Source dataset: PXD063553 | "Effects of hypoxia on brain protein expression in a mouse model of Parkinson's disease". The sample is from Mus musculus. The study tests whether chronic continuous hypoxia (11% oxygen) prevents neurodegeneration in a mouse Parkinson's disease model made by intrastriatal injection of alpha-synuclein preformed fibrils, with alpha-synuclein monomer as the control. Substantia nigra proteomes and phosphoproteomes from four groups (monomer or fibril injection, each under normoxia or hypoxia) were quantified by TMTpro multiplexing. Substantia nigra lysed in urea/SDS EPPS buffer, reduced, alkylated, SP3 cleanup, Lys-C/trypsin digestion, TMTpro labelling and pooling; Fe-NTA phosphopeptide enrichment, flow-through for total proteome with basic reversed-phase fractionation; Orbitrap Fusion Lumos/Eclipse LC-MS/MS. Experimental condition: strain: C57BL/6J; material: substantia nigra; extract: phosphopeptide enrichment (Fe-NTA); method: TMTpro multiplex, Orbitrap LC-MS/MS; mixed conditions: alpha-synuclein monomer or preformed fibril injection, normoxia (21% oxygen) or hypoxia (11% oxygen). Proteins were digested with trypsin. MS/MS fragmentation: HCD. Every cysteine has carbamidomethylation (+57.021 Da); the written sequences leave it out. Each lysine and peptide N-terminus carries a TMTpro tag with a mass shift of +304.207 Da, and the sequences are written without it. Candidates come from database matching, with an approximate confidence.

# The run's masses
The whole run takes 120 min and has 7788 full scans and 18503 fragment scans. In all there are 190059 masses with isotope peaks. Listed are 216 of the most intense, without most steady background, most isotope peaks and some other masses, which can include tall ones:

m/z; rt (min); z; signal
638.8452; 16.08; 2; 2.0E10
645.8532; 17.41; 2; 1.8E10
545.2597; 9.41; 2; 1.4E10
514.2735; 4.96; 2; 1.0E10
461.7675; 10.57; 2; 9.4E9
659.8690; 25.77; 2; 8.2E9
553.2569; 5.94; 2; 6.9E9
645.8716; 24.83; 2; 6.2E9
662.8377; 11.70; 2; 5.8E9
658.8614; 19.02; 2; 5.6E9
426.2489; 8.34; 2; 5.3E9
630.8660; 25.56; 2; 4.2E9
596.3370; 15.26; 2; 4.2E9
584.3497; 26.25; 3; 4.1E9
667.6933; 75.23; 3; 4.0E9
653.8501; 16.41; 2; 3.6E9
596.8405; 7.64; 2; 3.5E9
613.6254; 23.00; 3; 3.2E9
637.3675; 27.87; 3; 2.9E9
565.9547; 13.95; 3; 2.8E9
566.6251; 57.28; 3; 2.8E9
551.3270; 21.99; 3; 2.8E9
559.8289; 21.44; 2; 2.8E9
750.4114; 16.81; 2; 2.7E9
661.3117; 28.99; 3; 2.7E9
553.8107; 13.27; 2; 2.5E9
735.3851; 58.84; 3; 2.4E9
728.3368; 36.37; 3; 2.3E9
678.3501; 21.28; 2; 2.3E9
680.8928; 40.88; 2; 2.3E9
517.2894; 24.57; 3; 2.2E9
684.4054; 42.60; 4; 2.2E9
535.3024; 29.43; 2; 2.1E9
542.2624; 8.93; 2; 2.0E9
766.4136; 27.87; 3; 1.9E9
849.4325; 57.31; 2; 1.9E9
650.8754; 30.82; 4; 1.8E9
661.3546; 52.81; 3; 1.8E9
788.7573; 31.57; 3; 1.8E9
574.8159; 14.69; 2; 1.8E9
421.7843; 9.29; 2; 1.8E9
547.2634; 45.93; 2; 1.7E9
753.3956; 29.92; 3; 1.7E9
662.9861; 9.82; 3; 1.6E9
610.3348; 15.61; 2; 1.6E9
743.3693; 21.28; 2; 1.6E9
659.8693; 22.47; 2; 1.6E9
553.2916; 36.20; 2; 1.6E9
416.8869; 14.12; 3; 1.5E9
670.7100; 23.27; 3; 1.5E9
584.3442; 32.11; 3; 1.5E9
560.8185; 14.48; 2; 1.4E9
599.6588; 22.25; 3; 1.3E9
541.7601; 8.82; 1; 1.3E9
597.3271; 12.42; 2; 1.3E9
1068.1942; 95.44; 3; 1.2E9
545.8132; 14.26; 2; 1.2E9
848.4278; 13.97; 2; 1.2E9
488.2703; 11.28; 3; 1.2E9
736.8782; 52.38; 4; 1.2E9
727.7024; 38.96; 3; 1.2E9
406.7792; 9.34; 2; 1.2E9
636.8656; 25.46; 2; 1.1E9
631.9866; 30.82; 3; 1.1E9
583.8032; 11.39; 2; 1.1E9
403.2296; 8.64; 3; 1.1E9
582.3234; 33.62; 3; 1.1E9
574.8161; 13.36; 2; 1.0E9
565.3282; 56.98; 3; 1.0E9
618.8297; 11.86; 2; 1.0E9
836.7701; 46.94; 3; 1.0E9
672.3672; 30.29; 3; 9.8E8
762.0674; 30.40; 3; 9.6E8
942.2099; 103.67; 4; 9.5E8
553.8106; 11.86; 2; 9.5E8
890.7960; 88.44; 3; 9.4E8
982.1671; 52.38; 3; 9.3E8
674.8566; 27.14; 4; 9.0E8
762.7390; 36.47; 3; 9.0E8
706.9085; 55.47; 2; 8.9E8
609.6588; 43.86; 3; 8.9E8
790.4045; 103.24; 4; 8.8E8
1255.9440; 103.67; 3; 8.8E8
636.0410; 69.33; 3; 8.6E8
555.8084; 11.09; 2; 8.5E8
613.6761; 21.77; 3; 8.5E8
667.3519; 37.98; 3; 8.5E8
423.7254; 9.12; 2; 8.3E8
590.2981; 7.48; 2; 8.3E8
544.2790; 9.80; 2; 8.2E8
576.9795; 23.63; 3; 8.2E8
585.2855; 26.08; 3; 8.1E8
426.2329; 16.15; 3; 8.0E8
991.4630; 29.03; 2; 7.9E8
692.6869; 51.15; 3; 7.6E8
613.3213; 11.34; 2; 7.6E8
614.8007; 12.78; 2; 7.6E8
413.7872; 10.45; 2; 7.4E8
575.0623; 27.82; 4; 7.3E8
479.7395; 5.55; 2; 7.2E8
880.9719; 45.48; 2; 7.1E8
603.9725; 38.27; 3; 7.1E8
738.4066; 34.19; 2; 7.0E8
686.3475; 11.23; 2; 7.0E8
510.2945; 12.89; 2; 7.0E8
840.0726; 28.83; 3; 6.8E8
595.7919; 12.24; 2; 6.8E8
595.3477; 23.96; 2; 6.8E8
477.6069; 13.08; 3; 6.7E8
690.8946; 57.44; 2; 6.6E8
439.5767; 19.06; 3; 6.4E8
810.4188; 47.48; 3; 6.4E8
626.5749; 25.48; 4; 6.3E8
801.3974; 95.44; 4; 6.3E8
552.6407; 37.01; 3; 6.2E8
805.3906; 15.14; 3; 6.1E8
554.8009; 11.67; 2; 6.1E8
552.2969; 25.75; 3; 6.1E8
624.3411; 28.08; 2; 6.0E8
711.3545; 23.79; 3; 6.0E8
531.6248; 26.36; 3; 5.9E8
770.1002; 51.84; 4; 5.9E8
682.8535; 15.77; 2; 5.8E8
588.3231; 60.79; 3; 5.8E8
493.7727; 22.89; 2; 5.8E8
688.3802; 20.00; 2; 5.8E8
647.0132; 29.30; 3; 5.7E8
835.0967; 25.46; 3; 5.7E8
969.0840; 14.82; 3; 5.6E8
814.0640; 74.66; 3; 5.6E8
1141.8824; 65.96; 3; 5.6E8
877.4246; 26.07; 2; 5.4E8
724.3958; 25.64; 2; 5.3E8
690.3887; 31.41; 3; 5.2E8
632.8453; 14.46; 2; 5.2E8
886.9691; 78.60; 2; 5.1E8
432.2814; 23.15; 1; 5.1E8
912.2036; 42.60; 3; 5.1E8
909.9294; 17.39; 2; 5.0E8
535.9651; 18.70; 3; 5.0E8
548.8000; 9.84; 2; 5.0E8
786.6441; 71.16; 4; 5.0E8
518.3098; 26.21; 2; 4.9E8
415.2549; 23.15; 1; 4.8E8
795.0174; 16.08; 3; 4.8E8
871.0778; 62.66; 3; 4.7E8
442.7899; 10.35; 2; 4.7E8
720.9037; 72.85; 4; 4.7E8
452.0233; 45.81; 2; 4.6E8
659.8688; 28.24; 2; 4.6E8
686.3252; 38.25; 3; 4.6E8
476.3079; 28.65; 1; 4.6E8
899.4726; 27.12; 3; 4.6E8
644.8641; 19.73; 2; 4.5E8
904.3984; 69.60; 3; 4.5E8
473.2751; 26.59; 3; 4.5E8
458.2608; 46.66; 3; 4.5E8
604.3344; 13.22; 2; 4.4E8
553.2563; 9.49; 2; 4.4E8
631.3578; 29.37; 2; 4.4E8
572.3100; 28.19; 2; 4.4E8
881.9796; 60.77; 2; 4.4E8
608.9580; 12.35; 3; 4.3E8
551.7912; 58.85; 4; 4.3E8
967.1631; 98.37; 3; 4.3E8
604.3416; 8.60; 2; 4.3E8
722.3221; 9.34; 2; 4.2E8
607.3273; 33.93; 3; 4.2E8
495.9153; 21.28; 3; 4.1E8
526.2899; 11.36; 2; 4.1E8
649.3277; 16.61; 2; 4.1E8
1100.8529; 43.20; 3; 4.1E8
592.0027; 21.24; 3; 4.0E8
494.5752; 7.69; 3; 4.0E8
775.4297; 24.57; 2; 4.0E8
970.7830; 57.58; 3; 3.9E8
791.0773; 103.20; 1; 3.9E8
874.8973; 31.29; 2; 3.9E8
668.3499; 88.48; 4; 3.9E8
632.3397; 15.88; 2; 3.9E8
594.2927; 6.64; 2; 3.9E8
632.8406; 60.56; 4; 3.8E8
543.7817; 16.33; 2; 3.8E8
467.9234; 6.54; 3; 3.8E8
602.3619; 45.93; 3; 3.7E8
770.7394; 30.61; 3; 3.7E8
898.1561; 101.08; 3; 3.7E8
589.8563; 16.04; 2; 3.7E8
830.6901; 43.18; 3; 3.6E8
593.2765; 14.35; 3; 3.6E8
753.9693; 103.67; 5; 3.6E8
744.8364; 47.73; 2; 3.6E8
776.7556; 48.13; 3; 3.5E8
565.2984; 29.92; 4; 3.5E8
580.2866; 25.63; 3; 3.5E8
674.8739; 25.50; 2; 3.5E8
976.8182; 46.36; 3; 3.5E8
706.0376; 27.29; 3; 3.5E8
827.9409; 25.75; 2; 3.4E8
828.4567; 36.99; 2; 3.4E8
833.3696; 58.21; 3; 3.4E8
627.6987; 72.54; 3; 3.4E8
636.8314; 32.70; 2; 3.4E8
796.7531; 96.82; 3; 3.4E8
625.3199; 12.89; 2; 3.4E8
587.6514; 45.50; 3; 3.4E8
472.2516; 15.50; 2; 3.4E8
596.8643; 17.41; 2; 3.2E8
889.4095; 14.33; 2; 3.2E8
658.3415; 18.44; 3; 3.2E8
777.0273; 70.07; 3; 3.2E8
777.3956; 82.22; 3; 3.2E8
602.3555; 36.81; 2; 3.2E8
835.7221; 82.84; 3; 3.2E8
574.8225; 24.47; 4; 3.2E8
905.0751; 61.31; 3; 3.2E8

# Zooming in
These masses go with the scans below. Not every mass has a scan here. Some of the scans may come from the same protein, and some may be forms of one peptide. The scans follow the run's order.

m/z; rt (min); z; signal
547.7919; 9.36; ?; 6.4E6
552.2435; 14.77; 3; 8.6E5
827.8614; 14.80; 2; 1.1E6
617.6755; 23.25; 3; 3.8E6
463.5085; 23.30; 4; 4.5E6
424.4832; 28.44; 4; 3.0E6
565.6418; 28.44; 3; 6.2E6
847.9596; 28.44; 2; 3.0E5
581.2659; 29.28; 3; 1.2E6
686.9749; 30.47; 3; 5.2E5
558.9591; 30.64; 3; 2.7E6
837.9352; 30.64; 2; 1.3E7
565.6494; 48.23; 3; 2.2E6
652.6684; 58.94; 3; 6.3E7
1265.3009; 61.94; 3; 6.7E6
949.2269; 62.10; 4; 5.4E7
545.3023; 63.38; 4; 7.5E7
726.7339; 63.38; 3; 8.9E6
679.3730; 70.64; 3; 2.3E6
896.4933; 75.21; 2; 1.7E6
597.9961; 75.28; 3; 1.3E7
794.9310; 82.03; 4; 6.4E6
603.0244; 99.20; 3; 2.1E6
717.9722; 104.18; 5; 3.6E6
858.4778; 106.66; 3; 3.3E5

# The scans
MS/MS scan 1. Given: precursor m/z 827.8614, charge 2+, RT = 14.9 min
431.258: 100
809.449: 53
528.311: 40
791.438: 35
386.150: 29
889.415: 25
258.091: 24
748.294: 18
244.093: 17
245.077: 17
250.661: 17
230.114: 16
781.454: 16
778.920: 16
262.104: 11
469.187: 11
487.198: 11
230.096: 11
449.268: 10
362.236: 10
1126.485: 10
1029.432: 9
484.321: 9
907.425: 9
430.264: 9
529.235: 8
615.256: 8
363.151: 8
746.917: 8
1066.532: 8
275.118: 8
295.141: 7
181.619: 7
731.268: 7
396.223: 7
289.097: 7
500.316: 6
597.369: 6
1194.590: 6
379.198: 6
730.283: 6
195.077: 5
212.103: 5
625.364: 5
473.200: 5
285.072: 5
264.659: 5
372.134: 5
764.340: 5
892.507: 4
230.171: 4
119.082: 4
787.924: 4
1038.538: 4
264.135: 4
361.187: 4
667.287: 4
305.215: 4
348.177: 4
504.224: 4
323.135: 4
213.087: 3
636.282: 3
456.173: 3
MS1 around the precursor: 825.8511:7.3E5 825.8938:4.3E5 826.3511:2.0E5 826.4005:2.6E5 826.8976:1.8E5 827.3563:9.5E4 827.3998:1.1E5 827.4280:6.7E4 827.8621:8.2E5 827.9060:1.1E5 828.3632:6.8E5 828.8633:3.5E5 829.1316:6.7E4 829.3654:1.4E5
Assignments:
* 262.104 = y2
* 363.151 = y3
* 748.294 = y6
* 1029.432 = y9
* 1126.485 = y10
* 362.236 = b1
* 529.235 = b2
* 907.425 = b6
* 244.093 = y2-H2O
* 245.077 = y2-NH3
* 473.200 = y4-H2O
* 730.283 = y6-H2O
* 731.268 = y6-NH3
* 431.258 = b2-H3PO4
* 528.311 = b3-H3PO4
* 625.364 = b4-H3PO4
* 809.449 = b6-H3PO4
* 889.415 = b6-H2O
* 1066.532 = b8-H3PO4
* 1194.590 = b9-H3PO4
* 212.103 = internal QT-H2O
* 230.096 = internal PC-CO
* 230.114 = internal QT
* 258.091 = internal PC
* 289.097 = internal CQ
* 379.198 = internal PPPS
* 386.150 = internal PCQ
* 487.198 = internal PCQT
* 615.256 = internal PCQTQ
* 636.282 = internal PPPSPC
* 667.287 = internal PPSPCQ
* 305.215 = tag ion
Rank 1: GS(ph)PPPSPCQTQD (prob. 99%)

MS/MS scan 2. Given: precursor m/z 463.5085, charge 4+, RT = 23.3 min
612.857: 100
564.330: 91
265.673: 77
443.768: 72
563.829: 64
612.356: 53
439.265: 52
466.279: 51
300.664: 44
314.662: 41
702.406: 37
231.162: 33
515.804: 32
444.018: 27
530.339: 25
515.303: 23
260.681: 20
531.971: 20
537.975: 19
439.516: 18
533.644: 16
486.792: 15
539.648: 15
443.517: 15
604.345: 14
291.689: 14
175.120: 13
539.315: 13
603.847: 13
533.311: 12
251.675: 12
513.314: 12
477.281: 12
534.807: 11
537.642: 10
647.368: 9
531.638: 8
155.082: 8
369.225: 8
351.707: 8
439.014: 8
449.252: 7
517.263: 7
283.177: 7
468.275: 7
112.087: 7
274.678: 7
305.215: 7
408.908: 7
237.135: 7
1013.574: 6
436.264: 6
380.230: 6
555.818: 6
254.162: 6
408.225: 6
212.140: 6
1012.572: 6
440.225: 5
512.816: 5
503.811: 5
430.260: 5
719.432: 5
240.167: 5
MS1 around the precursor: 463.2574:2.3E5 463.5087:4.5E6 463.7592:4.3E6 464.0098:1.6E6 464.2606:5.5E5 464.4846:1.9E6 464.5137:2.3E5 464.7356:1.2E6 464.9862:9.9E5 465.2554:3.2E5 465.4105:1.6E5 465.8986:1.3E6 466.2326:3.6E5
Assignments:
* 175.120 = y1
* 369.225 = y3
* 466.279 = y4
* 719.432 = y6
* 486.792 = y9++
* 515.303 = y10++
* 563.829 = y11++
* 612.356 = y12++
* 231.162 = b1++
* 314.662 = b2++
* 440.225 = b5++
* 517.263 = b7++
* 254.162 = y2-H2O
* 449.252 = y4-NH3
* 702.406 = y6-NH3
* 351.707 = y6-NH3++
* 1012.572 = y10-NH3
* 603.847 = y12-NH3++
* 530.339 = b2-H3PO4
* 265.673 = b2-H3PO4++
* 468.275 = b7-H3PO4++
* 439.014 = prec-H3PO4++++
* 408.225 = internal PGPGV
* 112.087 = Imm-R-NH3
* 305.215 = tag ion
* 604.345 = y12-NH3++ M+1
* 1013.574 = y10-NH3 M+1
Rank 1: RS(ph)PPGPGVPRPPPR (prob. 99%)

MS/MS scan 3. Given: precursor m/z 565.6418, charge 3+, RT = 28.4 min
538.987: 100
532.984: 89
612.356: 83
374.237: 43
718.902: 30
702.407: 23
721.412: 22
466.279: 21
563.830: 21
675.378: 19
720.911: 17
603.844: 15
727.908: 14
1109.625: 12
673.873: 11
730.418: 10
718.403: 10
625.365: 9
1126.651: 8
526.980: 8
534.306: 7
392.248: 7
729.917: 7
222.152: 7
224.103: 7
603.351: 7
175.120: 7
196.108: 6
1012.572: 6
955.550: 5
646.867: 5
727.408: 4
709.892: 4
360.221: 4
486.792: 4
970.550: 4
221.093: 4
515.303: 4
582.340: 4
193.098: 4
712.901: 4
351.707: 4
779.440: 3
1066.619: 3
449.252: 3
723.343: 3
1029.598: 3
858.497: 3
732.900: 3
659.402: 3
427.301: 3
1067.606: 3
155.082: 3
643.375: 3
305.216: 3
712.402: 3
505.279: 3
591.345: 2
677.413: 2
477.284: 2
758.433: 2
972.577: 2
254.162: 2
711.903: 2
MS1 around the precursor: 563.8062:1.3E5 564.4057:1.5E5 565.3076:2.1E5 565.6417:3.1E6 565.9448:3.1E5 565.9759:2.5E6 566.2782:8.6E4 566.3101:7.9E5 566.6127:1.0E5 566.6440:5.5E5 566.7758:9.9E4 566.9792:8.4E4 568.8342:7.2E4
Against scan 2, this peptide measures about 156.10 Da lighter. The peaks in common include that scan's y1, y4, y9++, y10++, y11++ and y12++.
Assignments:
* 175.120 = y1
* 466.279 = y4
* 360.221 = y6++
* 972.577 = y9
* 486.792 = y9++
* 1029.598 = y10
* 515.303 = y10++
* 1126.651 = y11
* 563.830 = y11++
* 612.356 = y12++
* 723.343 = b4
* 254.162 = y2-H2O
* 449.252 = y4-NH3
* 702.407 = y6-NH3
* 351.707 = y6-NH3++
* 858.497 = y8-NH3
* 955.550 = y9-NH3
* 1012.572 = y10-NH3
* 1109.625 = y11-NH3
* 603.844 = y12-NH3++
* 625.365 = b4-H3PO4
* 779.440 = b6-H3PO4
* 532.984 = prec-H3PO4+++
* 155.082 = internal PG
* 505.279 = internal PPGPGV
* 305.216 = tag ion
Rank 1: S(ph)PPGPGVPRPPPR (prob. 99%)

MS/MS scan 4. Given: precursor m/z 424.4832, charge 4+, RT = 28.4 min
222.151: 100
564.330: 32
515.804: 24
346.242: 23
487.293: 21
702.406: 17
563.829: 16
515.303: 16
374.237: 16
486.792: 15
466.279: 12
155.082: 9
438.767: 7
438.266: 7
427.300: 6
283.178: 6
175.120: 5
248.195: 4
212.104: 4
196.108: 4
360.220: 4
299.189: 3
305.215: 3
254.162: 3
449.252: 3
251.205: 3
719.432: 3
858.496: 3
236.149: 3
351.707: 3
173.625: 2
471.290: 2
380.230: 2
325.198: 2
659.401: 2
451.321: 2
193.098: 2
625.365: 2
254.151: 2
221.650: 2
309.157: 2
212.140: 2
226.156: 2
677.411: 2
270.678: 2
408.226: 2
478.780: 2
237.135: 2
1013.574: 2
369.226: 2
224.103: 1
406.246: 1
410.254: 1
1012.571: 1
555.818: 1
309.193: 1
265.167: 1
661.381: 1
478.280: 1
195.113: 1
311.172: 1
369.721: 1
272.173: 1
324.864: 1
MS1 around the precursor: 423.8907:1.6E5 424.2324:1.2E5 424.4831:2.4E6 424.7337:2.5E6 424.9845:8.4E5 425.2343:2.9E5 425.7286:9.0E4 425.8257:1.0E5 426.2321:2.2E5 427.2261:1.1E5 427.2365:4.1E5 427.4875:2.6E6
The same neutral mass as scan 3, in a different charge state and at about the same time. Shared peaks include scan 3's y1, y4, y6++, y9++, y10++ and y11++.
Assignments:
* 175.120 = y1
* 272.173 = y2
* 369.226 = y3
* 466.279 = y4
* 719.432 = y6
* 360.220 = y6++
* 438.266 = y8++
* 486.792 = y9++
* 324.864 = y9+++
* 515.303 = y10++
* 563.829 = y11++
* 254.162 = y2-H2O
* 449.252 = y4-NH3
* 702.406 = y6-NH3
* 351.707 = y6-NH3++
* 858.496 = y8-NH3
* 478.280 = y9-NH3++
* 1012.571 = y10-NH3
* 471.290 = b2-H3PO4
* 625.365 = b4-H3PO4
* 212.104 = internal GPG
* 254.151 = internal PGV
* 309.157 = internal PGPG
* 311.172 = internal GPGV
* 408.226 = internal PGPGV
* 410.254 = internal GVPR
* 305.215 = tag ion
* 438.767 = y8++ M+1
* 1013.574 = y10-NH3 M+1
Rank 1: S(ph)PPGPGVPRPPPR (prob. 99%)

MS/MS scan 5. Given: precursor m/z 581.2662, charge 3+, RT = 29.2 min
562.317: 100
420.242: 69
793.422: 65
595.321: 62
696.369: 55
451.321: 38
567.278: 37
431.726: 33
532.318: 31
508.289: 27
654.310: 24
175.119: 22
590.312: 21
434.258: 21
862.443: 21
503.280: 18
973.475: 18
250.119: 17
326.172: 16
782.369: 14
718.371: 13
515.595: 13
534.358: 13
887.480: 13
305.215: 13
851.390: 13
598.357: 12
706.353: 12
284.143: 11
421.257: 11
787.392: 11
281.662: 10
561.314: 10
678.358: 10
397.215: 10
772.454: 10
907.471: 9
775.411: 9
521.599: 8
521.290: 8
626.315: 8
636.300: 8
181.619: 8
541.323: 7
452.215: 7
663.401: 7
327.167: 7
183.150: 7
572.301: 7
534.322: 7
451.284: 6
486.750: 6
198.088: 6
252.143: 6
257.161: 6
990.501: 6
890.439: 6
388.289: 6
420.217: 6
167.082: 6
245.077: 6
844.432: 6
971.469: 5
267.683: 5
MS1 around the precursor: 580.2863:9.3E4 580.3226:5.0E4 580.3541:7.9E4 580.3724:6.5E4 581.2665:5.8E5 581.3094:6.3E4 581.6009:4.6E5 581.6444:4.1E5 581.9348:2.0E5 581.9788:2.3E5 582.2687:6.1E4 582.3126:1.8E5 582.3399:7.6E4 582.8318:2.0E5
Assignments:
* 175.119 = y1
* 421.257 = y3
* 508.289 = y4
* 595.321 = y5
* 696.369 = y6
* 793.422 = y7
* 397.215 = y7++
* 420.242 = b1
* 567.278 = b2
* 654.310 = b3
* 782.369 = b4
* 257.161 = y2-NH3
* 678.358 = y6-H2O
* 775.411 = y7-H2O
* 862.443 = y8-H3PO4
* 431.726 = y8-H3PO4++
* 990.501 = y9-H3PO4
* 503.280 = b2-CH4SO
* 590.312 = b3-CH4SO
* 636.300 = b3-H2O
* 718.371 = b4-CH4SO
* 851.390 = b5-H3PO4
* 626.315 = a3
* 305.215 = tag ion
Rank 1: DM(ox)SQS(ph)PTSSFVR (prob. 99%)

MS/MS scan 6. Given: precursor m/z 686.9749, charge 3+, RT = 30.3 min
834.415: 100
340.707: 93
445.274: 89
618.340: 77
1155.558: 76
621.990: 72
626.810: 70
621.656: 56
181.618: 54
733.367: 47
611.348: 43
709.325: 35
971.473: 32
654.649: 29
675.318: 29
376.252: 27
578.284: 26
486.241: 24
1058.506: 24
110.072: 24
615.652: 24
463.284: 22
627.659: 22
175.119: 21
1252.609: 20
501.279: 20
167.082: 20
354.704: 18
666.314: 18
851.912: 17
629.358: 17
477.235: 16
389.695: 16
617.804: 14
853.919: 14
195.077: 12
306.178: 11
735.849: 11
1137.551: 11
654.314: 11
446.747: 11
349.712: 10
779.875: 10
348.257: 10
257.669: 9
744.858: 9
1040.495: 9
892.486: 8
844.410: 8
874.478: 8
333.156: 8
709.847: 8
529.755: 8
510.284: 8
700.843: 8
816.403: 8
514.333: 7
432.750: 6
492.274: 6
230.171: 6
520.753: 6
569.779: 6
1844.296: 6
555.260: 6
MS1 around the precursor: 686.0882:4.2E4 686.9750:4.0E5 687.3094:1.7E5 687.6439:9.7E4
Assignments:
* 175.119 = y1
* 618.340 = y6
* 733.367 = y7
* 834.415 = y8
* 971.473 = y9
* 486.241 = y9++
* 1058.506 = y10
* 529.755 = y10++
* 1155.558 = y11
* 578.284 = y11++
* 1252.609 = y12
* 626.810 = y12++
* 376.252 = b1
* 816.403 = y8-H2O
* 477.235 = y9-H2O++
* 1040.495 = y10-H2O
* 520.753 = y10-H2O++
* 1137.551 = y11-H2O
* 617.804 = y12-H2O++
* 709.847 = y14-H3PO4++
* 445.274 = b2-H3PO4
* 709.325 = b4-H3PO4
* 348.257 = a1
* 654.314 = prec-H3PO4+++
* 110.072 = Imm-H
Rank 1: AS(ph)PS(ph)PPSHTDGAMLAR (prob. 99%)

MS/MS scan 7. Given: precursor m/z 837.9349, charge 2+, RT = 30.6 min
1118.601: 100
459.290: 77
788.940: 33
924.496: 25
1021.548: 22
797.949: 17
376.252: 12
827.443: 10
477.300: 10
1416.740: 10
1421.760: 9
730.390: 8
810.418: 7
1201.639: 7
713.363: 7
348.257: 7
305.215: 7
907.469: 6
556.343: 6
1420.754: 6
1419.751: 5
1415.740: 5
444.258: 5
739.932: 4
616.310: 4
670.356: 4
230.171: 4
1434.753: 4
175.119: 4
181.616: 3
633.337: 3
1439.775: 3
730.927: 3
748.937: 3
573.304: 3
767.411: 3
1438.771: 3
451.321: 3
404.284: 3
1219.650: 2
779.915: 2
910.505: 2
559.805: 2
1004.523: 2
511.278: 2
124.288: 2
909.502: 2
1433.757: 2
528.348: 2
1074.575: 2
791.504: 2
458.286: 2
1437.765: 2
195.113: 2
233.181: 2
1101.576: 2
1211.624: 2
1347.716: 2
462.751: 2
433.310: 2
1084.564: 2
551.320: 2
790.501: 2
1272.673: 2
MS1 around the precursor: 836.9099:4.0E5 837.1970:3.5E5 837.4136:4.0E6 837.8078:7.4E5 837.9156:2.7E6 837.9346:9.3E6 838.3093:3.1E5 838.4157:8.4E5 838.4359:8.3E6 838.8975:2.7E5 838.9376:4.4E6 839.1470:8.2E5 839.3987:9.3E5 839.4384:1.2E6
Assignments:
* 175.119 = y1
* 633.337 = y5
* 730.390 = y6
* 827.443 = y7
* 924.496 = y8
* 462.751 = y8++
* 1021.548 = y9
* 511.278 = y9++
* 1118.601 = y10
* 559.805 = y10++
* 376.252 = b1
* 616.310 = y5-NH3
* 713.363 = y6-NH3
* 810.418 = y7-NH3
* 907.469 = y8-NH3
* 1004.523 = y9-NH3
* 1101.576 = y10-NH3
* 1201.639 = y11-H3PO4
* 459.290 = b2-H3PO4
* 556.343 = b3-H3PO4
* 348.257 = a1
* 788.940 = prec-H3PO4++
* 195.113 = internal PP
* 305.215 = tag ion
Rank 1: AT(ph)PPPPPPPTYR (prob. 99%)

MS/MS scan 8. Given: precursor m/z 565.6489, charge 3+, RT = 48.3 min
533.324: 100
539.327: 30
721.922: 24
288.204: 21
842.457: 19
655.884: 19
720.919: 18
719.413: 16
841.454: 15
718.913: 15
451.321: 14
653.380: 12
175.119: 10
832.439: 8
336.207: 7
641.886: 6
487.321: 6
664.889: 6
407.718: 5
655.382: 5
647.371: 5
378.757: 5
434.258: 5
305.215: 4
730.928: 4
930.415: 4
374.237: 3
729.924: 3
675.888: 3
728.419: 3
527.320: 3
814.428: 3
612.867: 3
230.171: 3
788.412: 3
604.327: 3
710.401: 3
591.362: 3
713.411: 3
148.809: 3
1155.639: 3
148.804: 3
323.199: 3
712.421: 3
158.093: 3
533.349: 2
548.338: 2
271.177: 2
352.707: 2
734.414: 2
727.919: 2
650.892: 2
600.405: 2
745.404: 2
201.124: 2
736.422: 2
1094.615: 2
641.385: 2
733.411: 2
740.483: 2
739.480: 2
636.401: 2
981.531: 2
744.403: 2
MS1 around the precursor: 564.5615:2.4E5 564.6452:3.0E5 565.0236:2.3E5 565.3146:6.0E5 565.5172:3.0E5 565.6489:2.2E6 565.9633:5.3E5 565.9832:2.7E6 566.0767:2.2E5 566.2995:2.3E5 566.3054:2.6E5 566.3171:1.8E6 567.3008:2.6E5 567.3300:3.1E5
Assignments:
* 175.119 = y1
* 288.204 = y2
* 744.403 = y7
* 841.454 = y8
* 604.327 = b8++
* 158.093 = y1-NH3
* 271.177 = y2-NH3
* 487.321 = b2-H3PO4
* 600.405 = b3-H3PO4
* 378.757 = b4-H3PO4++
* 655.382 = b10-H3PO4++
* 305.215 = tag ion
Rank 1: S(ph)LLRPGQAAELR (prob. 99%)

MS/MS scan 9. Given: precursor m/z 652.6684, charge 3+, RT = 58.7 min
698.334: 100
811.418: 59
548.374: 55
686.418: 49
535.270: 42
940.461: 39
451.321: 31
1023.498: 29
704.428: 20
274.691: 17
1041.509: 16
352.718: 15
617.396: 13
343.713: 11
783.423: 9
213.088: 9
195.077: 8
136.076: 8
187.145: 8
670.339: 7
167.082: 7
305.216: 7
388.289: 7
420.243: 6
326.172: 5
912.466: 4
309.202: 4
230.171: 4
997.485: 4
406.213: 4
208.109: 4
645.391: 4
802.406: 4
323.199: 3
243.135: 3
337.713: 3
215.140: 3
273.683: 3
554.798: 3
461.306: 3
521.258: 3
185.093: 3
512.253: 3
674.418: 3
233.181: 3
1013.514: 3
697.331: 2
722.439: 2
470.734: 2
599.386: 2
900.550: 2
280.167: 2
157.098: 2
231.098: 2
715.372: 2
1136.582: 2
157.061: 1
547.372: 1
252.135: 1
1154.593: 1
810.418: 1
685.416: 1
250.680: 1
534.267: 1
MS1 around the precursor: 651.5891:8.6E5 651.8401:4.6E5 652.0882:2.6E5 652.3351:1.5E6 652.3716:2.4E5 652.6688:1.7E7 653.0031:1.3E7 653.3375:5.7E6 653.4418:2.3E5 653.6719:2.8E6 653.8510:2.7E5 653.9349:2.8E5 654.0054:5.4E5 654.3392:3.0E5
Assignments:
* 451.321 = y1
* 548.374 = y2
* 274.691 = y2++
* 715.372 = y3
* 802.406 = y4
* 420.243 = b1
* 535.270 = b2
* 698.334 = b3
* 811.418 = b4
* 940.461 = b5
* 1041.509 = b6
* 1154.593 = b7
* 617.396 = y3-H3PO4
* 309.202 = y3-H3PO4++
* 704.428 = y4-H3PO4
* 352.718 = y4-H3PO4++
* 1023.498 = b6-H2O
* 1136.582 = b7-H2O
* 670.339 = a3
* 783.423 = a4
* 912.466 = a5
* 1013.514 = a6
* 187.145 = internal TL-CO
* 213.088 = internal ET-H2O
* 215.140 = internal TL
* 231.098 = internal ET
* 243.135 = internal LE
* 136.076 = Imm-Y
* 305.216 = tag ion
Rank 1: DDYLETLSS(ph)PK (prob. 99%)

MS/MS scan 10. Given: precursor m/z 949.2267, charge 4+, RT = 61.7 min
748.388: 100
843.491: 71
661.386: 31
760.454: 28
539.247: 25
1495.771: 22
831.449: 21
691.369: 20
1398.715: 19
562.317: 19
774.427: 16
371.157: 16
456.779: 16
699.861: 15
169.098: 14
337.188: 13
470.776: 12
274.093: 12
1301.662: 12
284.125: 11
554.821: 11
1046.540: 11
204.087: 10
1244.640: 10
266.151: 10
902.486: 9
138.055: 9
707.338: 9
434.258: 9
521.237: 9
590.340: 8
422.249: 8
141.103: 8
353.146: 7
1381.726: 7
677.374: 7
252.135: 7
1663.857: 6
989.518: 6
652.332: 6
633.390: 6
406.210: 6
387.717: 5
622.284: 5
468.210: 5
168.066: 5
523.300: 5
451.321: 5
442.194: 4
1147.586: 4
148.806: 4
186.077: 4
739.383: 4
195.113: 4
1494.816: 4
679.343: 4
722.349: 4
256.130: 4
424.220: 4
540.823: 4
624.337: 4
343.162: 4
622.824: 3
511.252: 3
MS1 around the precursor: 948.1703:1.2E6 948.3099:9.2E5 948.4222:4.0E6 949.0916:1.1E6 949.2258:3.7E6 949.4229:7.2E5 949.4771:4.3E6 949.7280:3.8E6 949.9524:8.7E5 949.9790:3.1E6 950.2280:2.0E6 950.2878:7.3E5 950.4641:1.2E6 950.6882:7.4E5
Assignments:
* 523.300 = y5
* 677.374 = y7
* 774.427 = y8
* 387.717 = y8++
* 831.449 = y9
* 902.486 = y10
* 989.518 = y11
* 1046.540 = y12
* 1147.586 = y13
* 1244.640 = y14
* 622.824 = y14++
* 1301.662 = y15
* 1398.715 = y16
* 699.861 = y16++
* 1495.771 = y17
* 748.388 = y17++
* 1663.857 = y19
* 434.258 = b1
* 562.317 = b2
* 661.386 = b3
* 760.454 = b4
* 739.383 = y17-H2O++
* 843.491 = b5-H3PO4
* 1381.726 = b11-H3PO4
* 1494.816 = b12-H3PO4
* 633.390 = a3
* 141.103 = internal PA-CO
* 169.098 = internal PA
* 195.113 = internal PP
* 252.135 = internal PPG
* 256.130 = internal SPA
* 266.151 = internal PPA
* 284.125 = internal PAD
* 337.188 = internal PPAA
* 343.162 = internal PTGS
* 371.157 = internal PADS
* 406.210 = internal PGPPG
* 424.220 = internal PPAAS
* 442.194 = internal PAASD
* 468.210 = internal PADSP
* 539.247 = internal PPAASD
Rank 1: EQVVT(ph)PPAASDIPADSPAPAPPGPTGSAGPPGPPGPR (prob. 99%)

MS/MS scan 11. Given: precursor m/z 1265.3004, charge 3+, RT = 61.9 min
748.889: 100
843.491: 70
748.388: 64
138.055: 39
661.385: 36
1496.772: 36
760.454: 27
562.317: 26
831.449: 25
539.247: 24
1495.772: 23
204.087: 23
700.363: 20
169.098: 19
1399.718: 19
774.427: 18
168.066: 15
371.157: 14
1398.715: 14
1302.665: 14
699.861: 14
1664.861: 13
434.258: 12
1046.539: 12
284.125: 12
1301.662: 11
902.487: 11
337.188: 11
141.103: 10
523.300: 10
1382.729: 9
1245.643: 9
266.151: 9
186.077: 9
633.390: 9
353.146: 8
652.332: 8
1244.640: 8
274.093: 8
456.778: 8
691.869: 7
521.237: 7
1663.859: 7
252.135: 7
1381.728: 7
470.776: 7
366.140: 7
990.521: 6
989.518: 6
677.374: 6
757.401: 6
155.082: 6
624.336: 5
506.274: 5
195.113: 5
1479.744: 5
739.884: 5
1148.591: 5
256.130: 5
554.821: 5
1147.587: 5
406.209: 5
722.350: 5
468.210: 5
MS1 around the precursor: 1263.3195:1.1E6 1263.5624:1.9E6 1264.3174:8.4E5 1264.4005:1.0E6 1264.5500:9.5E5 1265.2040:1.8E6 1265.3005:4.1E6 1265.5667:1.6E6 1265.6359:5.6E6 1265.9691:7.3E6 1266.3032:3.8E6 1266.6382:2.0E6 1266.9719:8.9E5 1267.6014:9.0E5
The same neutral mass as scan 10, in a different charge state and at about the same time. The peaks in common include that scan's y13, y14, y15, y16, y16++, y17, y17++ and y19.
Assignments:
* 523.300 = y5
* 677.374 = y7
* 774.427 = y8
* 831.449 = y9
* 902.487 = y10
* 989.518 = y11
* 1046.539 = y12
* 1147.587 = y13
* 1244.640 = y14
* 1301.662 = y15
* 1398.715 = y16
* 699.861 = y16++
* 1495.772 = y17
* 748.388 = y17++
* 1663.859 = y19
* 434.258 = b1
* 562.317 = b2
* 661.385 = b3
* 760.454 = b4
* 506.274 = y5-NH3
* 757.401 = y8-NH3
* 843.491 = b5-H3PO4
* 1381.728 = b11-H3PO4
* 633.390 = a3
* 141.103 = internal PA-CO
* 155.082 = internal PG
* 169.098 = internal PA
* 195.113 = internal PP
* 252.135 = internal PPG
* 256.130 = internal SPA
* 266.151 = internal PPA
* 284.125 = internal PAD
* 337.188 = internal PPAA
* 371.157 = internal PADS
* 406.209 = internal PGPPG
* 468.210 = internal PADSP
* 539.247 = internal PPAASD
* 700.363 = y16++ M+1
* 748.889 = y17++ M+1
* 990.521 = y11 M+1
* 1148.591 = y13 M+1
* 1245.643 = y14 M+1
* 1302.665 = y15 M+1
* 1382.729 = b11-H3PO4 M+1
* 1399.718 = y16 M+1
* 1496.772 = y17 M+1
* 1664.861 = y19 M+1
Rank 1: EQVVT(ph)PPAASDIPADSPAPAPPGPTGSAGPPGPPGPR (prob. 99%)

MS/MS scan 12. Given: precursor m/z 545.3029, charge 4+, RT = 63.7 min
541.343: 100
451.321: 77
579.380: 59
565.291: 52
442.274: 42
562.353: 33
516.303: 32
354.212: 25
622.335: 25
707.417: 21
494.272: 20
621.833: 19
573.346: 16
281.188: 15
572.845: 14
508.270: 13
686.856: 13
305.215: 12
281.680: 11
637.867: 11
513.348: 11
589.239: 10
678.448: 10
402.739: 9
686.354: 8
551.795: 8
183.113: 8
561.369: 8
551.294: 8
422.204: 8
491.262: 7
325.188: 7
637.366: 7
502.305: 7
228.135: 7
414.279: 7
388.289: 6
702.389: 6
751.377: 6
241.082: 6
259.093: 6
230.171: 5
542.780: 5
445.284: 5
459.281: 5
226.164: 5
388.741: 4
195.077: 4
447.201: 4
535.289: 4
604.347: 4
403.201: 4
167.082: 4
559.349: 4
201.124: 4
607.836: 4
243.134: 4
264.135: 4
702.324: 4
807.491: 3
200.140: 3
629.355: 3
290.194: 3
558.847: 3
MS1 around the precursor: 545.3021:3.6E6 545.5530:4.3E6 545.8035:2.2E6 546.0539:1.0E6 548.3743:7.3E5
Assignments:
* 451.321 = y1
* 226.164 = y1++
* 579.380 = y2
* 290.194 = y2++
* 678.448 = y3
* 807.491 = y4
* 442.274 = b1
* 541.343 = b2
* 403.201 = b4++
* 508.270 = b6++
* 565.291 = b7++
* 621.833 = b8++
* 686.354 = b9++
* 561.369 = y2-H2O
* 562.353 = y2-NH3
* 281.680 = y2-NH3++
* 707.417 = b4-H3PO4
* 354.212 = b4-H3PO4++
* 402.739 = b5-H3PO4++
* 459.281 = b6-H3PO4++
* 516.303 = b7-H3PO4++
* 572.845 = b8-H3PO4++
* 637.366 = b9-H3PO4++
* 414.279 = a1
* 513.348 = a2
* 200.140 = internal LN-CO
* 228.135 = internal LN
* 241.082 = internal EE-H2O
* 243.134 = internal LE
* 259.093 = internal EE
* 325.188 = internal PLN
* 589.239 = internal PS(ph)PLN
* 702.324 = internal PS(ph)PLNL
* 305.215 = tag ion
* 573.346 = b8-H3PO4++ M+1
* 622.335 = b8++ M+1
* 686.856 = b9++ M+1
Rank 1: HVPS(ph)PLNLEEVQK (prob. 99%)

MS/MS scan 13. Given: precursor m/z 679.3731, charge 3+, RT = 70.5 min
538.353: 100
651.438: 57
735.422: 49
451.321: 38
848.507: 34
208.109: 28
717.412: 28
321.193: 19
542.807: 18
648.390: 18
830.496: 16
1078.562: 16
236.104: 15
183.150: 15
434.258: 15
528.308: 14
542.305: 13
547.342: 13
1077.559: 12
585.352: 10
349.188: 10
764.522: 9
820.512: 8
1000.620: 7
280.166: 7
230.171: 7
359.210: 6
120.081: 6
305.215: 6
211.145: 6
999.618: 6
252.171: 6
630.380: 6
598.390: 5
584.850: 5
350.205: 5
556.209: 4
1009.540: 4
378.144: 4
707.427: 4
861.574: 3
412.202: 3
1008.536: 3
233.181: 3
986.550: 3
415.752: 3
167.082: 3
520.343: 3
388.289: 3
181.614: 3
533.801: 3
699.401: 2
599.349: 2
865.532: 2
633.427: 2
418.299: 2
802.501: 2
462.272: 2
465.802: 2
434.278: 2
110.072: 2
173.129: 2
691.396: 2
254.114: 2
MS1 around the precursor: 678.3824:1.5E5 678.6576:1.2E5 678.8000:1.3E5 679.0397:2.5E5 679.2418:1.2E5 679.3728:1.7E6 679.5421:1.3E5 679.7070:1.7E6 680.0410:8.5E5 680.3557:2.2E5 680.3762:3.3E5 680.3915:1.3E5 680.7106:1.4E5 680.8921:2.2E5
Assignments:
* 451.321 = y1
* 538.353 = y2
* 651.438 = y3
* 764.522 = y4
* 861.574 = y5
* 434.258 = b1
* 547.342 = b2
* 648.390 = b3
* 735.422 = b4
* 848.507 = b5
* 1008.536 = b6
* 520.343 = y2-H2O
* 633.427 = y3-H2O
* 465.802 = y6-H3PO4++
* 630.380 = b3-H2O
* 717.412 = b4-H2O
* 830.496 = b5-H2O
* 1077.559 = b7-H3PO4
* 707.427 = a4
* 820.512 = a5
* 183.150 = internal PI-CO
* 211.145 = internal PI
* 378.144 = internal S(ph)PI
* 305.215 = tag ion
* 1009.540 = b6 M+1
* 1078.562 = b7-H3PO4 M+1
Rank 1: ELTSICS(ph)PIISK (prob. 99%)

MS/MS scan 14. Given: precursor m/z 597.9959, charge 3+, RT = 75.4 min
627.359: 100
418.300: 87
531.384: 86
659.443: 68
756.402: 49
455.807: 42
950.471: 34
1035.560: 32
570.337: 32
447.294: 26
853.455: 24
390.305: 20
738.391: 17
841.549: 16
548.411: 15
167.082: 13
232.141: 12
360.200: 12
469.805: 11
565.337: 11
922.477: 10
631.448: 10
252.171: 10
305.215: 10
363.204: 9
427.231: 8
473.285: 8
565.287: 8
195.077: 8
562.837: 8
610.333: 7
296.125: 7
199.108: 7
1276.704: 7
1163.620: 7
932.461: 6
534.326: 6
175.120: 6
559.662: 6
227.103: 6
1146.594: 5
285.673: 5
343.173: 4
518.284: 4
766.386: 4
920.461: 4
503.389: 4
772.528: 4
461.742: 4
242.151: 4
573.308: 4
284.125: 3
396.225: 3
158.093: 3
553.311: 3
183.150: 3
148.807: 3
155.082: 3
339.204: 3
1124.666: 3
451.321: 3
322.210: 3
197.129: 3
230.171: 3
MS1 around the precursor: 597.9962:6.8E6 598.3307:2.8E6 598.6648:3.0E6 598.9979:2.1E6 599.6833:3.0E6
Assignments:
* 175.120 = y1
* 232.141 = y2
* 360.200 = y3
* 473.285 = y4
* 570.337 = y5
* 285.673 = y5++
* 627.359 = y6
* 756.402 = y7
* 853.455 = y8
* 427.231 = y8++
* 418.300 = b1
* 531.384 = b2
* 659.443 = b3
* 772.528 = b4
* 158.093 = y1-NH3
* 343.173 = y3-NH3
* 553.311 = y5-NH3
* 610.333 = y6-NH3
* 738.391 = y7-H2O
* 922.477 = y9-H3PO4
* 461.742 = y9-H3PO4++
* 1035.560 = y10-H3PO4
* 518.284 = y10-H3PO4++
* 1163.620 = y11-H3PO4
* 1276.704 = y12-H3PO4
* 841.549 = b5-H3PO4
* 1124.666 = b8-H3PO4
* 390.305 = a1
* 503.389 = a2
* 631.448 = a3
* 565.337 = prec-H3PO4+++
* 155.082 = internal GP
* 199.108 = internal PE-CO
* 227.103 = internal PE
* 242.151 = internal LQ
* 284.125 = internal PEG
* 339.204 = internal PLQ
* 396.225 = internal GPLQ
* 305.215 = tag ion
Rank 1: ILQIS(ph)PEGPLQGR (prob. 99%)

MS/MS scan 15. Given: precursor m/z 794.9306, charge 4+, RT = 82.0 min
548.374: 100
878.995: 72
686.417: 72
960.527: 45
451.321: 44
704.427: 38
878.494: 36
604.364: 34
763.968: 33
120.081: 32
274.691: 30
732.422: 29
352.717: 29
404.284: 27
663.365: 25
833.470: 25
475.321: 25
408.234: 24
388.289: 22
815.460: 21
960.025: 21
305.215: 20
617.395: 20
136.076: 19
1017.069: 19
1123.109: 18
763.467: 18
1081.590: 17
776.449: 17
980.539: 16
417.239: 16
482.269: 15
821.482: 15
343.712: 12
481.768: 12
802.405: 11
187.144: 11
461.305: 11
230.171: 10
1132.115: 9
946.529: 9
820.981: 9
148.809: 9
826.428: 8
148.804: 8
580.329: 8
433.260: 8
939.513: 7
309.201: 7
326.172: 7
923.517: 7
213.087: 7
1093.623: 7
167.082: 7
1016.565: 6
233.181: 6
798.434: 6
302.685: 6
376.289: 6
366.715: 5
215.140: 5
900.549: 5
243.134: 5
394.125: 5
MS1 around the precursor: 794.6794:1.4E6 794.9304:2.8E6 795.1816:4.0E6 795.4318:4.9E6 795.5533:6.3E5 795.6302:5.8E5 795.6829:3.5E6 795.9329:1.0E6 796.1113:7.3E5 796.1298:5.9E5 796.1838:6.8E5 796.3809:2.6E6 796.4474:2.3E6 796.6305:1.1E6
Compared with scan 9, the neutral mass is about 1220.71 Da heavier. Recurring here: scan 9's y1, y2, y2++ and y4.
Assignments:
* 451.321 = y1
* 548.374 = y2
* 274.691 = y2++
* 802.405 = y4
* 404.284 = b1
* 475.321 = b2
* 604.364 = b3
* 732.422 = b4
* 833.470 = b5
* 980.539 = b6
* 1093.623 = b7
* 763.467 = b8++
* 820.981 = b9++
* 878.494 = b10++
* 960.025 = b11++
* 1016.565 = b12++
* 617.395 = y3-H3PO4
* 309.201 = y3-H3PO4++
* 704.427 = y4-H3PO4
* 352.717 = y4-H3PO4++
* 815.460 = b5-H2O
* 1123.109 = b14-NH3++
* 376.289 = a1
* 187.144 = internal TL-CO
* 215.140 = internal TL
* 243.134 = internal LE
* 394.125 = internal DDY
* 663.365 = internal KDD
* 776.449 = internal IKDD
* 826.428 = internal KDDY
* 120.081 = Imm-F
* 136.076 = Imm-Y
* 305.215 = tag ion
* 821.482 = b9++ M+1
* 878.995 = b10++ M+1
* 960.527 = b11++ M+1
Rank 1: VAEQTFIKDDYLETLSS(ph)PK (prob. 99%)

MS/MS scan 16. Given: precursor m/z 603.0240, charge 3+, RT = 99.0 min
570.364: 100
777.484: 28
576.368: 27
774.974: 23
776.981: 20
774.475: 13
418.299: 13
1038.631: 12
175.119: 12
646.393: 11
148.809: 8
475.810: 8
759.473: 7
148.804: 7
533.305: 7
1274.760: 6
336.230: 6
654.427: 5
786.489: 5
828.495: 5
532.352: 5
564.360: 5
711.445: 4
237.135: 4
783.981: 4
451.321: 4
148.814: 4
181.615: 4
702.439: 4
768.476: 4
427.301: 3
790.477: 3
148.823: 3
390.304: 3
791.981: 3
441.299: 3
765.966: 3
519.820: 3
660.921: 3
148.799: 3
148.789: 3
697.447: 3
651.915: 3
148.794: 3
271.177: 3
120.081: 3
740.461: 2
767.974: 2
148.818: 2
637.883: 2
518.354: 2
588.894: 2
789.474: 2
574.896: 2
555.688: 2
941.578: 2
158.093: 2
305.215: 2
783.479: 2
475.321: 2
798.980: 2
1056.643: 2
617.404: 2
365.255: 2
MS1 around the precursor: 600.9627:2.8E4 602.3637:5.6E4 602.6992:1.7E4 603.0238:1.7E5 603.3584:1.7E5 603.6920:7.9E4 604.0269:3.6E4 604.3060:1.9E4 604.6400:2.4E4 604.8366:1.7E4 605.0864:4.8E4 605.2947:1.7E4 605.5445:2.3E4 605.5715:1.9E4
Assignments:
* 175.119 = y1
* 533.305 = y5
* 646.393 = y6
* 759.473 = y7
* 418.299 = b1
* 336.230 = b3++
* 441.299 = b5++
* 1274.760 = b8
* 637.883 = b8++
* 158.093 = y1-NH3
* 271.177 = y2-NH3
* 828.495 = y8-H3PO4
* 941.578 = y9-H3PO4
* 1038.631 = y10-H3PO4
* 519.820 = y10-H3PO4++
* 654.427 = b3-NH3
* 475.810 = b6-H3PO4++
* 532.352 = b7-H3PO4++
* 588.894 = b8-H3PO4++
* 617.404 = b9-H3PO4++
* 660.921 = b10-H3PO4++
* 711.445 = b11-H3PO4++
* 390.304 = a1
* 570.364 = prec-H3PO4+++
* 305.215 = tag ion
Rank 1: IPRPLS(ph)LIGSTLR (prob. 99%)

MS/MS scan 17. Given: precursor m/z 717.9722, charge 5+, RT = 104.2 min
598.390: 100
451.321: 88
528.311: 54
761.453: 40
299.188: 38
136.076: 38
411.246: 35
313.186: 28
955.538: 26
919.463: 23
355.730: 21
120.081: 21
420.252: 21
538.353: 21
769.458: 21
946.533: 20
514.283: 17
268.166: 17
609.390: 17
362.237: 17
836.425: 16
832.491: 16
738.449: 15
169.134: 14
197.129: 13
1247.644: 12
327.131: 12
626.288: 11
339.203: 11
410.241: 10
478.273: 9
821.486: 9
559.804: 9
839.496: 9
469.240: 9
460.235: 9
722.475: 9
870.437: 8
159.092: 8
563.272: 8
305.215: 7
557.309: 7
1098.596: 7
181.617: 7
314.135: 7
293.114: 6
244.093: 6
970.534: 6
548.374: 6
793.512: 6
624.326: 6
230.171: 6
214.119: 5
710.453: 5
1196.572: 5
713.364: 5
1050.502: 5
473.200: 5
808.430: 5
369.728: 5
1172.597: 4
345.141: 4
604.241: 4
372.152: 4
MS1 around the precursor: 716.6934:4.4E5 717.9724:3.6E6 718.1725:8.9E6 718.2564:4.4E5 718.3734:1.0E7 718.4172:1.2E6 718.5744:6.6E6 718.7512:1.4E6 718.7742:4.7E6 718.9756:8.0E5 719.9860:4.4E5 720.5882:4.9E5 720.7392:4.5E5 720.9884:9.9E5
Assignments:
* 451.321 = y1
* 598.390 = y2
* 761.453 = y3
* 832.491 = y4
* 946.533 = y5
* 362.237 = b1
* 626.288 = b3
* 836.425 = b5
* 1196.572 = b9
* 528.311 = b3-H3PO4
* 738.449 = b5-H3PO4
* 839.496 = b6-H3PO4
* 919.463 = b6-H2O
* 970.534 = b7-H3PO4
* 1050.502 = b7-H2O
* 1098.596 = b9-H3PO4
* 808.430 = a5
* 169.134 = internal PV-CO
* 197.129 = internal PV
* 214.119 = internal VN
* 244.093 = internal QD
* 268.166 = internal PVA
* 313.186 = internal VAAA
* 327.131 = internal QDT-H2O
* 339.203 = internal PVAA
* 345.141 = internal QDT
* 372.152 = internal GAQD
* 410.241 = internal PVAAA
* 557.309 = internal PVAAAF
* 120.081 = Imm-F
* 136.076 = Imm-Y
* 305.215 = tag ion
Rank 1: GPS(ph)PLTMGAQDTLPVAAAFTETVNAYFK (prob. 90%)

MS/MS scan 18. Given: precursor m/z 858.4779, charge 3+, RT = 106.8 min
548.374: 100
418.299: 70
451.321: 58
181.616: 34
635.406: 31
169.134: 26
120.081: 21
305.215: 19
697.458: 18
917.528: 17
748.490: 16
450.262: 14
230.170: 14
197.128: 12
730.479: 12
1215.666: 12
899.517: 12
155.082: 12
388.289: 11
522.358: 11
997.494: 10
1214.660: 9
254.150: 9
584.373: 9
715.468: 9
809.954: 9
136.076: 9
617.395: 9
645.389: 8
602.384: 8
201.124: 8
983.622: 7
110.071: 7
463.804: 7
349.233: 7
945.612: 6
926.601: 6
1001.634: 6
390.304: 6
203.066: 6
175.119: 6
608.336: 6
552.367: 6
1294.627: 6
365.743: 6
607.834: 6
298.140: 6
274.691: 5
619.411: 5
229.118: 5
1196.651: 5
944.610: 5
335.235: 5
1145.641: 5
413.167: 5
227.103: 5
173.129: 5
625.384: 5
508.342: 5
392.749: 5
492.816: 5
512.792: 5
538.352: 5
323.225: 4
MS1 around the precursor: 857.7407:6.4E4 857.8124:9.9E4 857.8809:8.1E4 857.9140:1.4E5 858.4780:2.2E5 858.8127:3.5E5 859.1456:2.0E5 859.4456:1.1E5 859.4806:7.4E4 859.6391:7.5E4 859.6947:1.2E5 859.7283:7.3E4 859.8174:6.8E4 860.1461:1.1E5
Assignments:
* 451.321 = y1
* 548.374 = y2
* 274.691 = y2++
* 635.406 = y3
* 748.490 = y4
* 944.610 = y6
* 1001.634 = y7
* 418.299 = b1
* 602.384 = b3
* 715.468 = b4
* 997.494 = b6
* 617.395 = y3-H2O
* 730.479 = y4-H2O
* 365.743 = y4-H2O++
* 926.601 = y6-H2O
* 463.804 = y6-H2O++
* 983.622 = y7-H2O
* 584.373 = b3-H2O
* 697.458 = b4-H2O
* 899.517 = b6-H3PO4
* 1214.660 = b9-H3PO4
* 1294.627 = b9-H2O
* 390.304 = a1
* 155.082 = internal GP
* 169.134 = internal PV-CO
* 173.129 = internal SI-CO
* 197.128 = internal PV
* 201.124 = internal SI
* 203.066 = internal DS
* 229.118 = internal DL
* 254.150 = internal GPV
* 120.081 = Imm-F
* 305.215 = tag ion
* 945.612 = y6 M+1
* 1215.666 = b9-H3PO4 M+1
Rank 1: LPSIS(ph)DLDSIFGPVLSPK (prob. 85%); LPSISDLDS(ph)IFGPVLSPK (prob. 5%); LPS(ph)ISDLDSIFGPVLSPK (prob. 5%)

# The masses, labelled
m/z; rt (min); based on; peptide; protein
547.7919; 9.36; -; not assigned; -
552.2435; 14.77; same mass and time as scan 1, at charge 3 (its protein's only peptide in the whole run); GS(ph)PPPSPCQTQD; Tlcd3b (rests on one peptide)
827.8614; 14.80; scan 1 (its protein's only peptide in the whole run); GS(ph)PPPSPCQTQD; Tlcd3b (rests on one peptide)
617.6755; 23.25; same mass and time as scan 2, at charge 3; RS(ph)PPGPGVPRPPPR; Tmem163
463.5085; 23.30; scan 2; RS(ph)PPGPGVPRPPPR; Tmem163
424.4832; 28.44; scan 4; S(ph)PPGPGVPRPPPR; Tmem163
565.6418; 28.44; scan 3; S(ph)PPGPGVPRPPPR; Tmem163
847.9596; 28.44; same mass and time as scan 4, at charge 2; S(ph)PPGPGVPRPPPR; Tmem163
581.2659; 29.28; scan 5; DM(ox)SQS(ph)PTSSFVR; Dock10
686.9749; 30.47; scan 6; AS(ph)PS(ph)PPSHTDGAMLAR; Ulk1
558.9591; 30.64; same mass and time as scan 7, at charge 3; AT(ph)PPPPPPPTYR; Sgip1
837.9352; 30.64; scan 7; AT(ph)PPPPPPPTYR; Sgip1
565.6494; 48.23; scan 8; S(ph)LLRPGQAAELR; Dock10
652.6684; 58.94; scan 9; DDYLETLSS(ph)PK; Sgip1
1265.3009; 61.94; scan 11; EQVVT(ph)PPAASDIPADSPAPAPPGPTGSAGPPGPPGPR; Sgip1
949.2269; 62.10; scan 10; EQVVT(ph)PPAASDIPADSPAPAPPGPTGSAGPPGPPGPR; Sgip1
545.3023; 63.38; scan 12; HVPS(ph)PLNLEEVQK; Sgip1
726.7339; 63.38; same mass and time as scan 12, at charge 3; HVPS(ph)PLNLEEVQK; Sgip1
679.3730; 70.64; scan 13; ELTSICS(ph)PIISK; Hspa4
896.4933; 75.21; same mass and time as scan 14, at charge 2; ILQIS(ph)PEGPLQGR; Dock10
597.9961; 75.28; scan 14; ILQIS(ph)PEGPLQGR; Dock10
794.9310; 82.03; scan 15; VAEQTFIKDDYLETLSS(ph)PK; Sgip1
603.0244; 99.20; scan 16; IPRPLS(ph)LIGSTLR; Dock10
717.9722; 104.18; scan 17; GPS(ph)PLTMGAQDTLPVAAAFTETVNAYFK; Sgip1
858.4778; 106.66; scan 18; LPSIS(ph)DLDSIFGPVLSPK (site uncertain); Sgip1

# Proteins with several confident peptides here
- Scans 2, 3 and 4: 2 peptides of Transmembrane protein 163 (Tmem163, Q8C996). These scans cover residues 10-23 of its 288 residues.
- Scans 5, 8, 14 and 16: 4 peptides of Dedicator of cytokinesis protein 10 (Dock10, Q8BZN6). These scans cover residues 12-23, 288-300, 873-884 and 1313-1325 of its 2187 residues.
- Scans 7, 9, 10, 11, 12, 15, 17 and 18: 7 peptides of SH3-containing GRB2-like protein 3-interacting protein 1 (Sgip1, Q8VD37). These scans cover residues 285-302, 331-380, 382-400, 408-419 and 526-553 of its 806 residues.